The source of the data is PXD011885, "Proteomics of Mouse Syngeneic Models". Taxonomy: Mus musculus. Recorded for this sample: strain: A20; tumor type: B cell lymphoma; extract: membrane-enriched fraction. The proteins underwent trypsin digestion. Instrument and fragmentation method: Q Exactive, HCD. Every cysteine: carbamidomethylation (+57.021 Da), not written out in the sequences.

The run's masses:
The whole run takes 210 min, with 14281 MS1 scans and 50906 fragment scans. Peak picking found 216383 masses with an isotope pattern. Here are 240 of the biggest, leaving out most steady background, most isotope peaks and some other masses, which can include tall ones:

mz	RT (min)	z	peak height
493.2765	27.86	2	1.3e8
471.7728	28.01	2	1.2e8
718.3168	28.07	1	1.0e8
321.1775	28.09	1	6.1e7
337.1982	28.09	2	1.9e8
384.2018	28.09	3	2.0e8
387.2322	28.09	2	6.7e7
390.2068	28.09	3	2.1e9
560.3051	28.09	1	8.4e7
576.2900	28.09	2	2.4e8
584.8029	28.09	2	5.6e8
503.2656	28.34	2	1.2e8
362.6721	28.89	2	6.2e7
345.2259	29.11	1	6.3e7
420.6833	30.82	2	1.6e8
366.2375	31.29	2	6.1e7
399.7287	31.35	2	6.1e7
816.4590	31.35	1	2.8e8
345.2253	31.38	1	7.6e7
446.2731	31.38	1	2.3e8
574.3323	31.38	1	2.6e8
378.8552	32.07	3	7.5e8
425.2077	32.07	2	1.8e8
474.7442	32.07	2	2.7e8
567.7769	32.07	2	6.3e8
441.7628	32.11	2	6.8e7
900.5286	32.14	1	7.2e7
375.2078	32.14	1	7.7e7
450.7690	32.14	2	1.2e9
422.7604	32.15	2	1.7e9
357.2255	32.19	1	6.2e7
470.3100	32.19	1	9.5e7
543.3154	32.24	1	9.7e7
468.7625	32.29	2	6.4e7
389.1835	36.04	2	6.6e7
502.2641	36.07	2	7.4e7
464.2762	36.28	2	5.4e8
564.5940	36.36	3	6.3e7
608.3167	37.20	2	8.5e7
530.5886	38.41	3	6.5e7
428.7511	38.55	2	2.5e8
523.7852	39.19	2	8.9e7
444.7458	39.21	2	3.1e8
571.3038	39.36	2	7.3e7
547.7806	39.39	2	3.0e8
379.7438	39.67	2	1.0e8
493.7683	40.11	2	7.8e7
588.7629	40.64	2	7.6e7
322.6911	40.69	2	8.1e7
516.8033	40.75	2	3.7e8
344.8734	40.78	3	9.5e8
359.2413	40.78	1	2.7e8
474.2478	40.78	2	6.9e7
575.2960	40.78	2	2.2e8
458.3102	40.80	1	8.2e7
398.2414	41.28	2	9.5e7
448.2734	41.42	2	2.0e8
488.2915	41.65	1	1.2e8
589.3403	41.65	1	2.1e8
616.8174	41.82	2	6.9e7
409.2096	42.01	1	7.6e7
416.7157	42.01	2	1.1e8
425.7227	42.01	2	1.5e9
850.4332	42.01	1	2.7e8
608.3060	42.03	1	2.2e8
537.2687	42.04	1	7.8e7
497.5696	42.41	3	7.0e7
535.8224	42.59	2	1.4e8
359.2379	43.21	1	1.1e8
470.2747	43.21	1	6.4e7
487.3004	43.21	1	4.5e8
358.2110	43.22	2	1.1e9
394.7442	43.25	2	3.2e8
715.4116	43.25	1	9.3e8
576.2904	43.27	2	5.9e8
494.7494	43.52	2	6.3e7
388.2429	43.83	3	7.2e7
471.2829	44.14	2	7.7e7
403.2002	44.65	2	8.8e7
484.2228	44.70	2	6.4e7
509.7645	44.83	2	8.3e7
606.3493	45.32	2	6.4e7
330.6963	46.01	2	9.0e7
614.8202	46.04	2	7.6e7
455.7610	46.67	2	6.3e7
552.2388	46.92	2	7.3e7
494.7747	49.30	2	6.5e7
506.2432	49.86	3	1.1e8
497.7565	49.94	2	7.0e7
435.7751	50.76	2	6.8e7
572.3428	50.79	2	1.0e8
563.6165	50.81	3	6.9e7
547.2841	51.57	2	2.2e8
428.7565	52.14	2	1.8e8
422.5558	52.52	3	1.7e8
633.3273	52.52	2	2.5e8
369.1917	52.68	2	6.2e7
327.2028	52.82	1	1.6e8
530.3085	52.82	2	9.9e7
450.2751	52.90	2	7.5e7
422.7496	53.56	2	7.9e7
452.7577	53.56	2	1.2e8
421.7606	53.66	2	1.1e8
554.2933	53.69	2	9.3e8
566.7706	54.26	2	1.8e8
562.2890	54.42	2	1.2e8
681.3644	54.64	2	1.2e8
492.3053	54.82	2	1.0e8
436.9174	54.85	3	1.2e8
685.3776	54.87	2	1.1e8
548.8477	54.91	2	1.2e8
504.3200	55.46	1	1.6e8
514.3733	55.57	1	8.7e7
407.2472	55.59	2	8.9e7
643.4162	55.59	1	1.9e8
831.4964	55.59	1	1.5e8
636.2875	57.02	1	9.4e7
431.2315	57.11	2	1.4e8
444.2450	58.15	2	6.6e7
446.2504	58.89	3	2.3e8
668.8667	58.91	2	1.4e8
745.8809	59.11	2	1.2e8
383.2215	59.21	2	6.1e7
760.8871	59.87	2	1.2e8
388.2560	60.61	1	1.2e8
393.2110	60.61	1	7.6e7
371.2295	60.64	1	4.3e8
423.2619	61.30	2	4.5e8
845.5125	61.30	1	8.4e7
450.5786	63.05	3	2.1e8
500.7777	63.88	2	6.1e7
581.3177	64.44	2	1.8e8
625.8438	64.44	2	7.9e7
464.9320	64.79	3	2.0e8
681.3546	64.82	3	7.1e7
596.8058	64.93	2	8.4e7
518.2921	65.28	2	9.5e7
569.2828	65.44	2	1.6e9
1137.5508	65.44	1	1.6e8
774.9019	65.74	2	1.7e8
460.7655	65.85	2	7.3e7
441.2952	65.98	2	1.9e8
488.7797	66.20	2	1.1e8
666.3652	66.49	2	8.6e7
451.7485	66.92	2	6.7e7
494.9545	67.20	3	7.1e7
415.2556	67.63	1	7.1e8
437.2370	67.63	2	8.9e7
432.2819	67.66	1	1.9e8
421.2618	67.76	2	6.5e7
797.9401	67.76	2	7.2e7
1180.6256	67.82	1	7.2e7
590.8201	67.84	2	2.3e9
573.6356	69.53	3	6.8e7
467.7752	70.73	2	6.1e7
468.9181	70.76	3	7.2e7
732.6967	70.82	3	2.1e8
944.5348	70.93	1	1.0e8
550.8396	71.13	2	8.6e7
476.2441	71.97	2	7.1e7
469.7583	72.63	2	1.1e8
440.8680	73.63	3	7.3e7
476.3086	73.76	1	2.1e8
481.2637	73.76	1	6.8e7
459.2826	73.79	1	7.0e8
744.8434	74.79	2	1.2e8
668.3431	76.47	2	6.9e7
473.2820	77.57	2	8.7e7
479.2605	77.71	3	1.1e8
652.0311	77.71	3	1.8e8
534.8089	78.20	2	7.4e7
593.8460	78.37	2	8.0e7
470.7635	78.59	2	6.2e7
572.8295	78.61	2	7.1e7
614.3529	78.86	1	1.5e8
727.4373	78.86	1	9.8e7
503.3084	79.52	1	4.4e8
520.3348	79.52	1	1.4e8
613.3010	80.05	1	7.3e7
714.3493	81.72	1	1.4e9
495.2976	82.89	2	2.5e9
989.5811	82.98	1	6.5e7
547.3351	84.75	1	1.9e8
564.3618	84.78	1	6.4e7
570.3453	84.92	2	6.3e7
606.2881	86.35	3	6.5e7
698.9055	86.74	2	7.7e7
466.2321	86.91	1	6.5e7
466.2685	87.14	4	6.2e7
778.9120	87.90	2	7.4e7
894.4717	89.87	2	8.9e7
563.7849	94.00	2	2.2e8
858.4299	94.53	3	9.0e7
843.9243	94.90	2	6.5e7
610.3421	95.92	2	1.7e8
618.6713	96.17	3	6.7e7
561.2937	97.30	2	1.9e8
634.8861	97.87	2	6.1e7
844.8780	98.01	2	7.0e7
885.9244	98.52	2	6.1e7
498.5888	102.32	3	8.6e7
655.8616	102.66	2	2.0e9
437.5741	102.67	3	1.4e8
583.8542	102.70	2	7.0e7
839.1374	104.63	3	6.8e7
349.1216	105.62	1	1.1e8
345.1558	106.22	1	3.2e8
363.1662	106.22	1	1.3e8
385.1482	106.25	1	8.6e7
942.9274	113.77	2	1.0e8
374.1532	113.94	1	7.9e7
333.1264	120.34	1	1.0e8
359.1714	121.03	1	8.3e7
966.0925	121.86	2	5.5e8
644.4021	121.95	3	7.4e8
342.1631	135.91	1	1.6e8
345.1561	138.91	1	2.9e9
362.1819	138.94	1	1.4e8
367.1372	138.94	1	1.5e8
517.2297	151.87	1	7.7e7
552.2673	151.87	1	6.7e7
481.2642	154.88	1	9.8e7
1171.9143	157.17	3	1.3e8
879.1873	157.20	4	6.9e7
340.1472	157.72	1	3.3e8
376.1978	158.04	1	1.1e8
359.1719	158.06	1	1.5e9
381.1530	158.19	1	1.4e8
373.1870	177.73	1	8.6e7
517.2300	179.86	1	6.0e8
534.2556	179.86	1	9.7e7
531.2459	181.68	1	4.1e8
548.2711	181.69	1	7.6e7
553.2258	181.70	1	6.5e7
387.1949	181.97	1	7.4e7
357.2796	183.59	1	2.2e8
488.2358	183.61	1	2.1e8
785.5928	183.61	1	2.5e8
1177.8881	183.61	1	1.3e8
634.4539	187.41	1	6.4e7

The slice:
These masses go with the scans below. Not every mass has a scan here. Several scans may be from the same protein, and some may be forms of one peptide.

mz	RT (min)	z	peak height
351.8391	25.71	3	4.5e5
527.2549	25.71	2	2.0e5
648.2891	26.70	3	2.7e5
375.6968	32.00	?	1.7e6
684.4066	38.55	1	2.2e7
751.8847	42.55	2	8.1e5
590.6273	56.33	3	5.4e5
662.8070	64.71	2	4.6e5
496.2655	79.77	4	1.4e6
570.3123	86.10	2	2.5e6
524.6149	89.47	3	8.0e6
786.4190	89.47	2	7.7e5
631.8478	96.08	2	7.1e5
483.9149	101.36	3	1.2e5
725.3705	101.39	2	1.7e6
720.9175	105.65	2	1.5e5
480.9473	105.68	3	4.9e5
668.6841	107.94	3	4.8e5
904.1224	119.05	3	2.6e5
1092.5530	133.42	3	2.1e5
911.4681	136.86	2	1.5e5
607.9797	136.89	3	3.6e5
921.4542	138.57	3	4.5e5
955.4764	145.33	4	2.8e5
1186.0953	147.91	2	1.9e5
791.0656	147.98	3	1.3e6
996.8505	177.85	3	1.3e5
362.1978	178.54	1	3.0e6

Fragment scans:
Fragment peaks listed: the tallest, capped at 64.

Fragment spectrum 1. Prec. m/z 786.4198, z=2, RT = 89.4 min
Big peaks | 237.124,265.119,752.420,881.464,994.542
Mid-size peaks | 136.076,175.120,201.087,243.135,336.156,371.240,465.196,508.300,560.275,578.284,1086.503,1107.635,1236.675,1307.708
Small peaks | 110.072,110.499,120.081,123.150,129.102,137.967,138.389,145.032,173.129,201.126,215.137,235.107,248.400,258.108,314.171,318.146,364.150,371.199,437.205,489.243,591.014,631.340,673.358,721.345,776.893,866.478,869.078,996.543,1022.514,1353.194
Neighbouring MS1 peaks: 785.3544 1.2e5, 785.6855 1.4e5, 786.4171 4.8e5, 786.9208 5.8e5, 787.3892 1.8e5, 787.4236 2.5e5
Match: TYAEILEPFHPVR
Confidence: very high, 99%
Could also be: none in contention
Protein: NADH dehydrogenase [ubiquinone] 1 subunit C2 (Ndufc2, Q9CQ54)
Peaks accounted for: 752.420 is y6, 994.542 is y8, 237.124 is a2, 881.464 is y7, 265.119 is b2, 1307.708 is y11, 371.240 is y3, 1107.635 is y9, 465.196 is b4, 336.156 is b3, 1236.675 is y10, 201.087 is internal AE, 175.120 is y1, 560.275 is b5-H2O, 243.135 is internal EI, 578.284 is b5, 508.300 is y4, 136.076 is imm. Y, 110.072 is imm. H, 437.205 is a4, 314.171 is internal AEI, 215.137 is internal EI-CO, 318.146 is b3-H2O, 673.358 is b6-H2O, 364.150 is internal YAE, 235.107 is internal YA, 120.081 is imm. F

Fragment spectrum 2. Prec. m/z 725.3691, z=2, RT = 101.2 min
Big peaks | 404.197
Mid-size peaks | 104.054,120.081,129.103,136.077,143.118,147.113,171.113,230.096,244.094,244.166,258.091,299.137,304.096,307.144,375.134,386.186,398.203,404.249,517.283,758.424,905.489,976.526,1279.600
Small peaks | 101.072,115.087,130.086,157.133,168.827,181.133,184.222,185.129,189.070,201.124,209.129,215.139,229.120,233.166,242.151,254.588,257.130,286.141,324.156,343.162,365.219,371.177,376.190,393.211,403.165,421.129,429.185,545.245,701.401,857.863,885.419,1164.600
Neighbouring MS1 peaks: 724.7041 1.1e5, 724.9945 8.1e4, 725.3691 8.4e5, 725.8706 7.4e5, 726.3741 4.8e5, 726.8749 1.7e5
Match: VADGMAFGALLPCK
Confidence: very high, 99%
Could also be: none in contention
Protein: Poly [ADP-ribose] polymerase (Parp1, Q921K2)
Peaks accounted for: 404.197 is y3, 976.526 is y9, 905.489 is y8, 517.283 is y4, 143.118 is a2, 258.091 is internal PC, 758.424 is y7, 120.081 is imm. F, 171.113 is b2, 307.144 is y2, 244.094 is internal ADG, 1279.600 is y12, 104.054 is imm. M, 304.096 is internal DGM, 147.113 is y1, 375.134 is internal ADGM, 129.103 is y1-H2O, 230.096 is internal PC-CO, 386.186 is y3-H2O, 286.141 is b3, 185.129 is internal AL, 130.086 is y1-NH3, 343.162 is b4, 545.245 is b6, 1164.600 is y11, 189.070 is internal GM, 371.177 is internal LPC, 701.401 is y6, 157.133 is internal AL-CO, 242.151 is internal GAL

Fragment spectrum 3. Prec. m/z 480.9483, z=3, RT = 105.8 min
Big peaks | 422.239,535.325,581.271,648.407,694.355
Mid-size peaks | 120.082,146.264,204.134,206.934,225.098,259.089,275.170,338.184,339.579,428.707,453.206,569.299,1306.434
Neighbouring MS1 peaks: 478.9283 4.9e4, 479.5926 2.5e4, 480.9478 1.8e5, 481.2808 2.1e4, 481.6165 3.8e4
Match: SHIDQLVLIFAGK
Confidence: very high, 99%
Could also be: none in contention
Protein: Ubiquilin-1 (Ubqln1, Q8R317)
Peaks accounted for: 581.271 is b5, 648.407 is y6, 422.239 is y4, 694.355 is b6, 535.325 is y5, 204.134 is y2, 275.170 is y3, 225.098 is b2, 453.206 is b4, 338.184 is b3, 120.082 is imm. F

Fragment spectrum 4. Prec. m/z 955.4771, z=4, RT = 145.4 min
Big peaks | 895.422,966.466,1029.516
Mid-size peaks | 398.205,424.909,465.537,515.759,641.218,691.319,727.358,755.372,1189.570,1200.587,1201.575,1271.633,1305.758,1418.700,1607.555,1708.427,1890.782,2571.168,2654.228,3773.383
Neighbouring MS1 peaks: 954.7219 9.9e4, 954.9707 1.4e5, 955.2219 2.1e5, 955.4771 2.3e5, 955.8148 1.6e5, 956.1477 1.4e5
Match: SMLQSLSQNPDLAAQMMLNNPLFAGNPQLQEQMR with an M+3 precursor
Confidence: low, 50%
Could also be: none in contention
Protein: Ubiquilin-1 (Ubqln1, Q8R317), if the peptide is right
Peaks accounted for: 1029.516 is y8, 1271.633 is y11, 1418.700 is y12, 1201.575 is b11, 691.319 is y5, 1200.587 is y10

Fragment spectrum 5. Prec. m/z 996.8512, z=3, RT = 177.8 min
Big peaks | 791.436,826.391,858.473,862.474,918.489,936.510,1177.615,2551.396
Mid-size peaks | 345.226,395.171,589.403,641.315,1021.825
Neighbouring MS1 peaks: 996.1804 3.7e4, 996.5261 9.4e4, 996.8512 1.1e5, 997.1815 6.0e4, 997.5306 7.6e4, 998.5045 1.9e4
Match: VAYTFDAGPNAVIFTLEDTVAEFVAAVR with an M+2 precursor
Confidence: low, 60%
Could also be: none in contention
Protein: Diphosphomevalonate decarboxylase (Mvd, Q99JF5), if the peptide is right
Peaks accounted for: 862.474 is y8, 1177.615 is y11, 791.436 is y7, 345.226 is y3

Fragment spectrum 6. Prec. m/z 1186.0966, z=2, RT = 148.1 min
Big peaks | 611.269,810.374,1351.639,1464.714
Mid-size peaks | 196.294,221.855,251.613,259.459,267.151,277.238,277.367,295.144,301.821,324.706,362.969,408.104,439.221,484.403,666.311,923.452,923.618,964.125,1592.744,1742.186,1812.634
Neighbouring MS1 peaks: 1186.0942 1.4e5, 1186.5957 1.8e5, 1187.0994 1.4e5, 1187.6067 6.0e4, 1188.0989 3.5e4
Match: FFLEEIQLGEELLAQGDYEK
Confidence: high, 90%
Could also be: none in contention
Protein: Mitochondrial import receptor subunit TOM20 homolog (Tomm20, Q9DCC8)
Peaks accounted for: 1351.639 is y12, 810.374 is y7, 1464.714 is y13, 611.269 is y5, 923.452 is y8, 295.144 is b2, 666.311 is b5, 439.221 is y3, 267.151 is a2

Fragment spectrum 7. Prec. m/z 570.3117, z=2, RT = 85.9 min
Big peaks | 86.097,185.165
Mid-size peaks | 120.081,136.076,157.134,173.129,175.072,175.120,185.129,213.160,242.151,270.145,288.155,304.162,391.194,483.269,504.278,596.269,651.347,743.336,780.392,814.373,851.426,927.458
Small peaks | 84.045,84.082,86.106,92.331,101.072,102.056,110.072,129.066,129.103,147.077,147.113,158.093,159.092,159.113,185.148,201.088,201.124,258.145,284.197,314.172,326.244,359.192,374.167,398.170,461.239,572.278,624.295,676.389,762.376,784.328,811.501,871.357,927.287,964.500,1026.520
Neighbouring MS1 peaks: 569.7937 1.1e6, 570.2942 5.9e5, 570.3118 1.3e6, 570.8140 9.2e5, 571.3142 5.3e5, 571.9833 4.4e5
Match: IVIAFYEER
Confidence: very high, 99%
Could also be: none in contention
Protein: Chromobox protein homolog 5 (Cbx5, Q61686) (or a close relative)
Peaks accounted for: 86.097 is imm. L/I, 185.165 is a2, 927.458 is y7, 213.160 is b2, 814.373 is y6, 175.120 is y1, 136.076 is imm. Y, 743.336 is y5, 185.129 is internal IA, 120.081 is imm. F, 304.162 is y2, 157.134 is internal IA-CO, 596.269 is y4, 102.056 is imm. E, 84.045 is imm. E-H2O, 158.093 is y1-NH3, 326.244 is b3, 1026.520 is y8, 284.197 is internal VIA

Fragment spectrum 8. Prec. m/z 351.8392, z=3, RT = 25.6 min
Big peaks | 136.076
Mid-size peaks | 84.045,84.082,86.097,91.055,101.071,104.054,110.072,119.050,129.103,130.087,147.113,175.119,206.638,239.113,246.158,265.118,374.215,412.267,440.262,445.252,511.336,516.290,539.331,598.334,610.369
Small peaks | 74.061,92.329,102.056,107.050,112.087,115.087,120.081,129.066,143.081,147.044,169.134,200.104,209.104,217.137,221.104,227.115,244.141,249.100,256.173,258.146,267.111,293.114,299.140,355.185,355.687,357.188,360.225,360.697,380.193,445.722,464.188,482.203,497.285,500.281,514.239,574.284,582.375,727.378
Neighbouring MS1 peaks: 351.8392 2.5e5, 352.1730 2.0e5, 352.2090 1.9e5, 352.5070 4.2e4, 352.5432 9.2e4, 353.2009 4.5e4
Match: YYETHNVK
Confidence: very high, 99%
Could also be: none in contention
Protein: Nucleolar GTP-binding protein 2 (Gnl2, Q99LH1)
Peaks accounted for: 136.076 is imm. Y, 84.082 is imm. K-NH3, 110.072 is imm. H, 129.103 is y1-H2O, 147.113 is y1, 130.087 is y1-NH3, 84.045 is imm. E-H2O, 598.334 is y5, 102.056 is imm. E, 74.061 is y1^2, 360.225 is y3, 299.140 is a2, 355.185 is y6-H2O^2, 497.285 is y4, 727.378 is y6, 445.722 is y7^2, 482.203 is internal ETHN
Another precursor seems to contribute: SRPVVAAQAR [z=3] - 175.119 is y1, 244.141 is b2, 246.158 is y2, 374.215 is y3, 440.262 is b4, 445.252 is y4, 516.290 is y5, 539.331 is b5, 610.369 is b6

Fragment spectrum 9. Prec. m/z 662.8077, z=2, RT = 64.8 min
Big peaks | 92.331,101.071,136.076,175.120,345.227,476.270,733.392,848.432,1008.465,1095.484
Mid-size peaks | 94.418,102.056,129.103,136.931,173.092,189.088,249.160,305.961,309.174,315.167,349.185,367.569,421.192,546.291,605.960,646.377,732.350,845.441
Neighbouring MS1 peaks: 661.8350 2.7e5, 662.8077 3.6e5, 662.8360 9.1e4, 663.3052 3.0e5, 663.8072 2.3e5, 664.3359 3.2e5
Match: AGTSCDSGIMGLR
Confidence: very high, 99%
Could also be: none in contention
Protein: Transmembrane protein 131-like (Tmem131l, Q3U3D7)
Peaks accounted for: 101.071 is a2, 848.432 is y8, 733.392 is y7, 476.270 is y4, 1095.484 is y10, 1008.465 is y9, 175.120 is y1, 345.227 is y3, 646.377 is y6, 189.088 is internal TS

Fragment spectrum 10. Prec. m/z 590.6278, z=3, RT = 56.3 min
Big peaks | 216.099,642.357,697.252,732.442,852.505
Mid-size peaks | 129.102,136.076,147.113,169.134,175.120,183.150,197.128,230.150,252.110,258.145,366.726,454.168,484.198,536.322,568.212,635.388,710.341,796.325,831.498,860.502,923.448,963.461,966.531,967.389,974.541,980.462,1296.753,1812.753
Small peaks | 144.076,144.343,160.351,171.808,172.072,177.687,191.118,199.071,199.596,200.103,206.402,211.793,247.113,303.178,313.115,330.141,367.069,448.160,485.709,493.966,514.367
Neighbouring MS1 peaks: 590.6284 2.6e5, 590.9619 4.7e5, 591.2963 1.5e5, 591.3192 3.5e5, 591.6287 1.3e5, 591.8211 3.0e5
Match: HNSDNEVNGAPVYVVR
Confidence: very high, 99%
Could also be: none in contention
Protein: Phospholipid-transporting ATPase IF (Atp11b, Q6DFW5)
Peaks accounted for: 732.442 is y6, 697.252 is b6, 974.541 is y9, 536.322 is y4, 484.198 is b9^2, 366.726 is y6^2, 568.212 is b5, 175.120 is y1, 796.325 is b7, 860.502 is y8, 197.128 is internal PV, 967.389 is b9, 252.110 is b2, 169.134 is internal PV-CO, 454.168 is b4, 635.388 is y5, 136.076 is imm. Y, 172.072 is internal NG, 144.076 is internal NG-CO

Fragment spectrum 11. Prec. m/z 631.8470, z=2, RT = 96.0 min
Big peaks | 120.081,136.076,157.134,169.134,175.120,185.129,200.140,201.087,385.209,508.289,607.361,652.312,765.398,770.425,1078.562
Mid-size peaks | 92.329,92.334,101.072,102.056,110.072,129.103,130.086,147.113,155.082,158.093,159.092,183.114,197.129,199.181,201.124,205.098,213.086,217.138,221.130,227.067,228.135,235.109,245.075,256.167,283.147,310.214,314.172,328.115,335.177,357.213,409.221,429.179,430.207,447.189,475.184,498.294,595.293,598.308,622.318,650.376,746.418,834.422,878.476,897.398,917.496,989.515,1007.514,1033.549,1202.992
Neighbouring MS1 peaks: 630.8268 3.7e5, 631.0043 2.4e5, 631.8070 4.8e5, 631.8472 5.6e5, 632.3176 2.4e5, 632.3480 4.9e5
Match: ALAEILGPYGMK
Confidence: very high, 99%
Could also be: none in contention
Protein: Nck-associated protein 1-like (Nckap1l, Q8K1X4)
Peaks accounted for: 652.312 is y6, 185.129 is b2, 157.134 is a2, 765.398 is y7, 1078.562 is y10, 385.209 is b4, 136.076 is imm. Y, 201.087 is internal AE, 147.113 is y1, 878.476 is y8, 256.167 is b3, 129.103 is y1-H2O, 314.172 is internal LAE, 498.294 is b5, 335.177 is y3, 102.056 is imm. E, 130.086 is y1-NH3, 595.293 is y5, 989.515 is y9-H2O, 357.213 is a4, 155.082 is internal GP

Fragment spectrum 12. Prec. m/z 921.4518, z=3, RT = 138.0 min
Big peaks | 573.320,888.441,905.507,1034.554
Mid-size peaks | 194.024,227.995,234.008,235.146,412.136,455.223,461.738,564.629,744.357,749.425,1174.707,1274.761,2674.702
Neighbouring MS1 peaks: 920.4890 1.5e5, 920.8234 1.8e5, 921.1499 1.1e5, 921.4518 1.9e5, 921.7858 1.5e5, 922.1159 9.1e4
Match: not identified

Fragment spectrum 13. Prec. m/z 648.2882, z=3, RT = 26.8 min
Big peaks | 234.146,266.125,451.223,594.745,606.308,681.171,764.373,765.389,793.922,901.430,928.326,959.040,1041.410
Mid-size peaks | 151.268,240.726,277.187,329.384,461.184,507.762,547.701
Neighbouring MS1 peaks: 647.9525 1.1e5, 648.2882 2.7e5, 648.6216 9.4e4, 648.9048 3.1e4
Match: HQEESDSDIHGTPSSTSK with an M+1 precursor
Confidence: high, 90%
Could also be: none in contention
Protein: Mis18-binding protein 1 (Mis18bp1, Q80WQ8)
Peaks accounted for: 451.223 is y9^2, 764.373 is y8, 928.326 is b8, 266.125 is b2, 1041.410 is b9, 606.308 is y6, 901.430 is y9, 234.146 is y2, 507.762 is y10^2

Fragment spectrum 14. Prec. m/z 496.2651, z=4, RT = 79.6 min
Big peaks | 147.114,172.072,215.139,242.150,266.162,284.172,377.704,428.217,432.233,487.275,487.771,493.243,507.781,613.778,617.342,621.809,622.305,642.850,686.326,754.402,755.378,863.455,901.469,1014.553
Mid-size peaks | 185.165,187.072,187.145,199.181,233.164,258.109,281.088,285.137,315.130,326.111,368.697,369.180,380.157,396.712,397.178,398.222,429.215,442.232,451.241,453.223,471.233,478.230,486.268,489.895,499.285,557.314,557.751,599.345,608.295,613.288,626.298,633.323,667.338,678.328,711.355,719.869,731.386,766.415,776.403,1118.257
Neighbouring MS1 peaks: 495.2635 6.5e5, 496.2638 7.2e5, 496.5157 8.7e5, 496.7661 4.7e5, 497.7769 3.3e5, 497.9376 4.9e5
Match: IQEGVGNGNVLFHSFVHK
Confidence: very high, 99%
Could also be: none in contention
Protein: Suppressor of SWI4 1 homolog (Ppan, Q91YU8)
Peaks accounted for: 242.150 is b2, 617.342 is y5, 428.217 is b4, 147.114 is y1, 901.469 is y7, 754.402 is y6, 507.781 is y8^2, 642.850 is y11^2, 377.704 is y6^2, 266.162 is y2-H2O, 755.378 is b8, 284.172 is y2, 1014.553 is y8, 368.697 is y6-H2O^2, 719.869 is y13-NH3^2, 451.241 is y7^2, 471.233 is internal HSFV, 315.130 is internal QEG, 557.314 is y9^2, 398.222 is internal LFH, 442.232 is y7-H2O^2

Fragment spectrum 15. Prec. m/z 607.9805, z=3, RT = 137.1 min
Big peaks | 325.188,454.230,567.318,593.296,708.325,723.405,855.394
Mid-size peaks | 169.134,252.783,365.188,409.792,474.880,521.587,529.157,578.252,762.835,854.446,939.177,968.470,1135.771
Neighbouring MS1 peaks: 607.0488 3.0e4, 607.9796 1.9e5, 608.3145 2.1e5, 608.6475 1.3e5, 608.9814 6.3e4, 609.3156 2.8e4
Match: PVQELVGMIFDVESMK
Confidence: very high, 99%
Could also be: none in contention
Protein: Poly [ADP-ribose] polymerase (Parp1, Q921K2)
Peaks accounted for: 855.394 is y7, 708.325 is y6, 593.296 is y5, 567.318 is b5, 454.230 is b4, 723.405 is b7, 325.188 is b3, 365.188 is y3, 968.470 is y8, 854.446 is b8, 169.134 is a2

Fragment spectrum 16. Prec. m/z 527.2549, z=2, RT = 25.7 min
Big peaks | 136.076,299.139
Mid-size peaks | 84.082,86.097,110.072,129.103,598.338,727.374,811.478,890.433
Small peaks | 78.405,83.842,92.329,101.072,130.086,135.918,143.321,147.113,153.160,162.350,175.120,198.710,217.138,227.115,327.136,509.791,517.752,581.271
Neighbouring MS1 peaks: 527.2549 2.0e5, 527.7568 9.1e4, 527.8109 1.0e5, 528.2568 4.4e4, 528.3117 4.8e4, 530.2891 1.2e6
Same neutral mass as scan 8, in a different charge state and at about the same time. The peaks in common include that scan's y1, y5 and y6.
Match: YYETHNVK
Confidence: very high, 98%
Could also be: none in contention
Protein: Nucleolar GTP-binding protein 2 (Gnl2, Q99LH1)
Peaks accounted for: 136.076 is imm. Y, 299.139 is a2, 727.374 is y6, 84.082 is imm. K-NH3, 129.103 is y1-H2O, 110.072 is imm. H, 890.433 is y7, 598.338 is y5, 327.136 is b2, 147.113 is y1, 130.086 is y1-NH3

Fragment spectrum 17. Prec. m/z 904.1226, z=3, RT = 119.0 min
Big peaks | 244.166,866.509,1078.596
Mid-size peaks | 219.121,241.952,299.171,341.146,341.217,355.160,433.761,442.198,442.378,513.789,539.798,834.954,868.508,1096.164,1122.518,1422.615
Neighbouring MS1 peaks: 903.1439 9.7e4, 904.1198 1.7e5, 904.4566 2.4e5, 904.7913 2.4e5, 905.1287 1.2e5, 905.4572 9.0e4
Match: EASAWMTILSPAADSTPDPGVQQLPK
Confidence: low, 60%
Could also be: none in contention
Protein: Lymphotoxin-beta (Ltb, P41155), if the peptide is right
Peaks accounted for: 866.509 is y8, 1078.596 is y10, 244.166 is y2, 355.160 is internal PAAD, 433.761 is y8^2, 539.798 is y10^2, 341.146 is b4-H2O

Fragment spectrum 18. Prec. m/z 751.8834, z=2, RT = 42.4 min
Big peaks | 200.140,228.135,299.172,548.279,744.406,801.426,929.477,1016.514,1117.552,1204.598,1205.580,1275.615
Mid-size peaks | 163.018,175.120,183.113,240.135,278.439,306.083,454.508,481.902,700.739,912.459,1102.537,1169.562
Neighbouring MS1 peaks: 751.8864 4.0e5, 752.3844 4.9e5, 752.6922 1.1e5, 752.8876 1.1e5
Match: NLASTSQGPVAQSSR
Confidence: very high, 99%
Could also be: none in contention
Protein: Lymphotoxin-beta (Ltb, P41155)
Peaks accounted for: 801.426 is y8, 228.135 is b2, 1204.598 is y12, 200.140 is a2, 299.172 is b3, 744.406 is y7, 1016.514 is y10, 1275.615 is y13, 929.477 is y9, 1117.552 is y11, 548.279 is y5, 912.459 is y9-NH3, 175.120 is y1

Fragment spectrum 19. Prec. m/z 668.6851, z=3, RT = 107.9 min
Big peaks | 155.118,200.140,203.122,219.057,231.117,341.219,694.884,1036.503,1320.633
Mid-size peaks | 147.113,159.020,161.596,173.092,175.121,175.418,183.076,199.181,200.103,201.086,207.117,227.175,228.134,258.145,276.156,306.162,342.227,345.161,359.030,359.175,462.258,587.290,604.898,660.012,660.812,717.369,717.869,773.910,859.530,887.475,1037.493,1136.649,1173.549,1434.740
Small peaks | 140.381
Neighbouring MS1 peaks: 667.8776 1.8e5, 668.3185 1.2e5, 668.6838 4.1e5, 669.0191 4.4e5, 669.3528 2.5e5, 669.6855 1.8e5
Match: VMNLIIFHSQMLDSVEK
Confidence: very high, 99%
Could also be: none in contention
Protein: Nck-associated protein 1-like (Nckap1l, Q8K1X4)
Peaks accounted for: 203.122 is a2, 1036.503 is y9, 200.140 is internal NL-CO, 341.219 is internal NLI, 1320.633 is y11, 231.117 is b2, 228.134 is internal NL, 345.161 is b3, 773.910 is y13^2, 660.812 is y11^2, 1173.549 is y10, 258.145 is y2-H2O, 462.258 is y4, 887.475 is y15^2, 587.290 is y10^2, 147.113 is y1, 717.869 is y12^2+i, 276.156 is y2, 717.369 is y12^2, 227.175 is internal LI, 359.175 is internal MNL, 199.181 is internal LI-CO

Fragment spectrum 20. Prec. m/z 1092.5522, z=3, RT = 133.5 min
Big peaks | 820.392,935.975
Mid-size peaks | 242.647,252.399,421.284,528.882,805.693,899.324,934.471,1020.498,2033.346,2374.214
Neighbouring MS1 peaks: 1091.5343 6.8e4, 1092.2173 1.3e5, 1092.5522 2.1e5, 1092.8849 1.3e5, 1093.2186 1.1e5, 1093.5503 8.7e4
Match: SPVFMQIDLQSSAPPLLDDSLTVPETCSVK with an M+1 precursor
Confidence: low, 60%
Could also be: none in contention
Protein: UL16 binding protein 1 (Ulbp1, Q8HWA3), if the peptide is right
Peaks accounted for: 820.392 is y7, 935.975 is y17^2, 1020.498 is y9, 421.284 is internal PPLL

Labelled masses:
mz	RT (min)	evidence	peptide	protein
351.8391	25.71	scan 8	YYETHNVK	Gnl2
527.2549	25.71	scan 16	YYETHNVK	Gnl2
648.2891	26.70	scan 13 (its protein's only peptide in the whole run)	HQEESDSDIHGTPSSTSK with an M+1 precursor	Mis18bp1 (rests on one peptide)
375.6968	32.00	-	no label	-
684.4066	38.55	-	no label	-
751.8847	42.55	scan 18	NLASTSQGPVAQSSR	Ltb
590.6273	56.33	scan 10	HNSDNEVNGAPVYVVR	Atp11b
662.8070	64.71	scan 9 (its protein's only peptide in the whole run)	AGTSCDSGIMGLR	Tmem131l (rests on one peptide)
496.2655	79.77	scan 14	IQEGVGNGNVLFHSFVHK	Ppan
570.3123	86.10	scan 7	IVIAFYEER	Cbx5 (or a close relative)
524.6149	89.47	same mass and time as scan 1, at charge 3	TYAEILEPFHPVR	Ndufc2
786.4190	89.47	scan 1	TYAEILEPFHPVR	Ndufc2
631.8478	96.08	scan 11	ALAEILGPYGMK	Nckap1l
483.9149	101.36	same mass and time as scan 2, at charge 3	VADGMAFGALLPCK	Parp1
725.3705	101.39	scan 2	VADGMAFGALLPCK	Parp1
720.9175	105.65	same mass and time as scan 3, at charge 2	SHIDQLVLIFAGK	Ubqln1
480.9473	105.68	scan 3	SHIDQLVLIFAGK	Ubqln1
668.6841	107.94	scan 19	VMNLIIFHSQMLDSVEK	Nckap1l
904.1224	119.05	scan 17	EASAWMTILSPAADSTPDPGVQQLPK (uncertain)	Ltb, if the peptide is right
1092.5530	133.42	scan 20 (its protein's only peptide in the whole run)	SPVFMQIDLQSSAPPLLDDSLTVPETCSVK with an M+1 precursor (uncertain)	Ulbp1, if the peptide is right (rests on one peptide)
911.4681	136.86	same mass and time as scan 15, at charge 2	PVQELVGMIFDVESMK	Parp1
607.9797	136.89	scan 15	PVQELVGMIFDVESMK	Parp1
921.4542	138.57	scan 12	no label	-
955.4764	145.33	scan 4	SMLQSLSQNPDLAAQMMLNNPLFAGNPQLQEQMR with an M+3 precursor (uncertain)	Ubqln1, if the peptide is right
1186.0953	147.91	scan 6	FFLEEIQLGEELLAQGDYEK	Tomm20
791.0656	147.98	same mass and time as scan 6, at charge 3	FFLEEIQLGEELLAQGDYEK	Tomm20
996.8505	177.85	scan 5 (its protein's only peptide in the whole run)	VAYTFDAGPNAVIFTLEDTVAEFVAAVR with an M+2 precursor (uncertain)	Mvd, if the peptide is right (rests on one peptide)
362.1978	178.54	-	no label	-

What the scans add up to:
- Scans 2 and 15: 2 peptides of Poly [ADP-ribose] polymerase (Parp1, Q921K2). These scans cover residues 284-297 and 668-683 of its 1014 residues.
- Scans 11 and 19: 2 peptides of Nck-associated protein 1-like (Nckap1l, Q8K1X4). These scans cover residues 514-530 and 839-850 of its 1134 residues.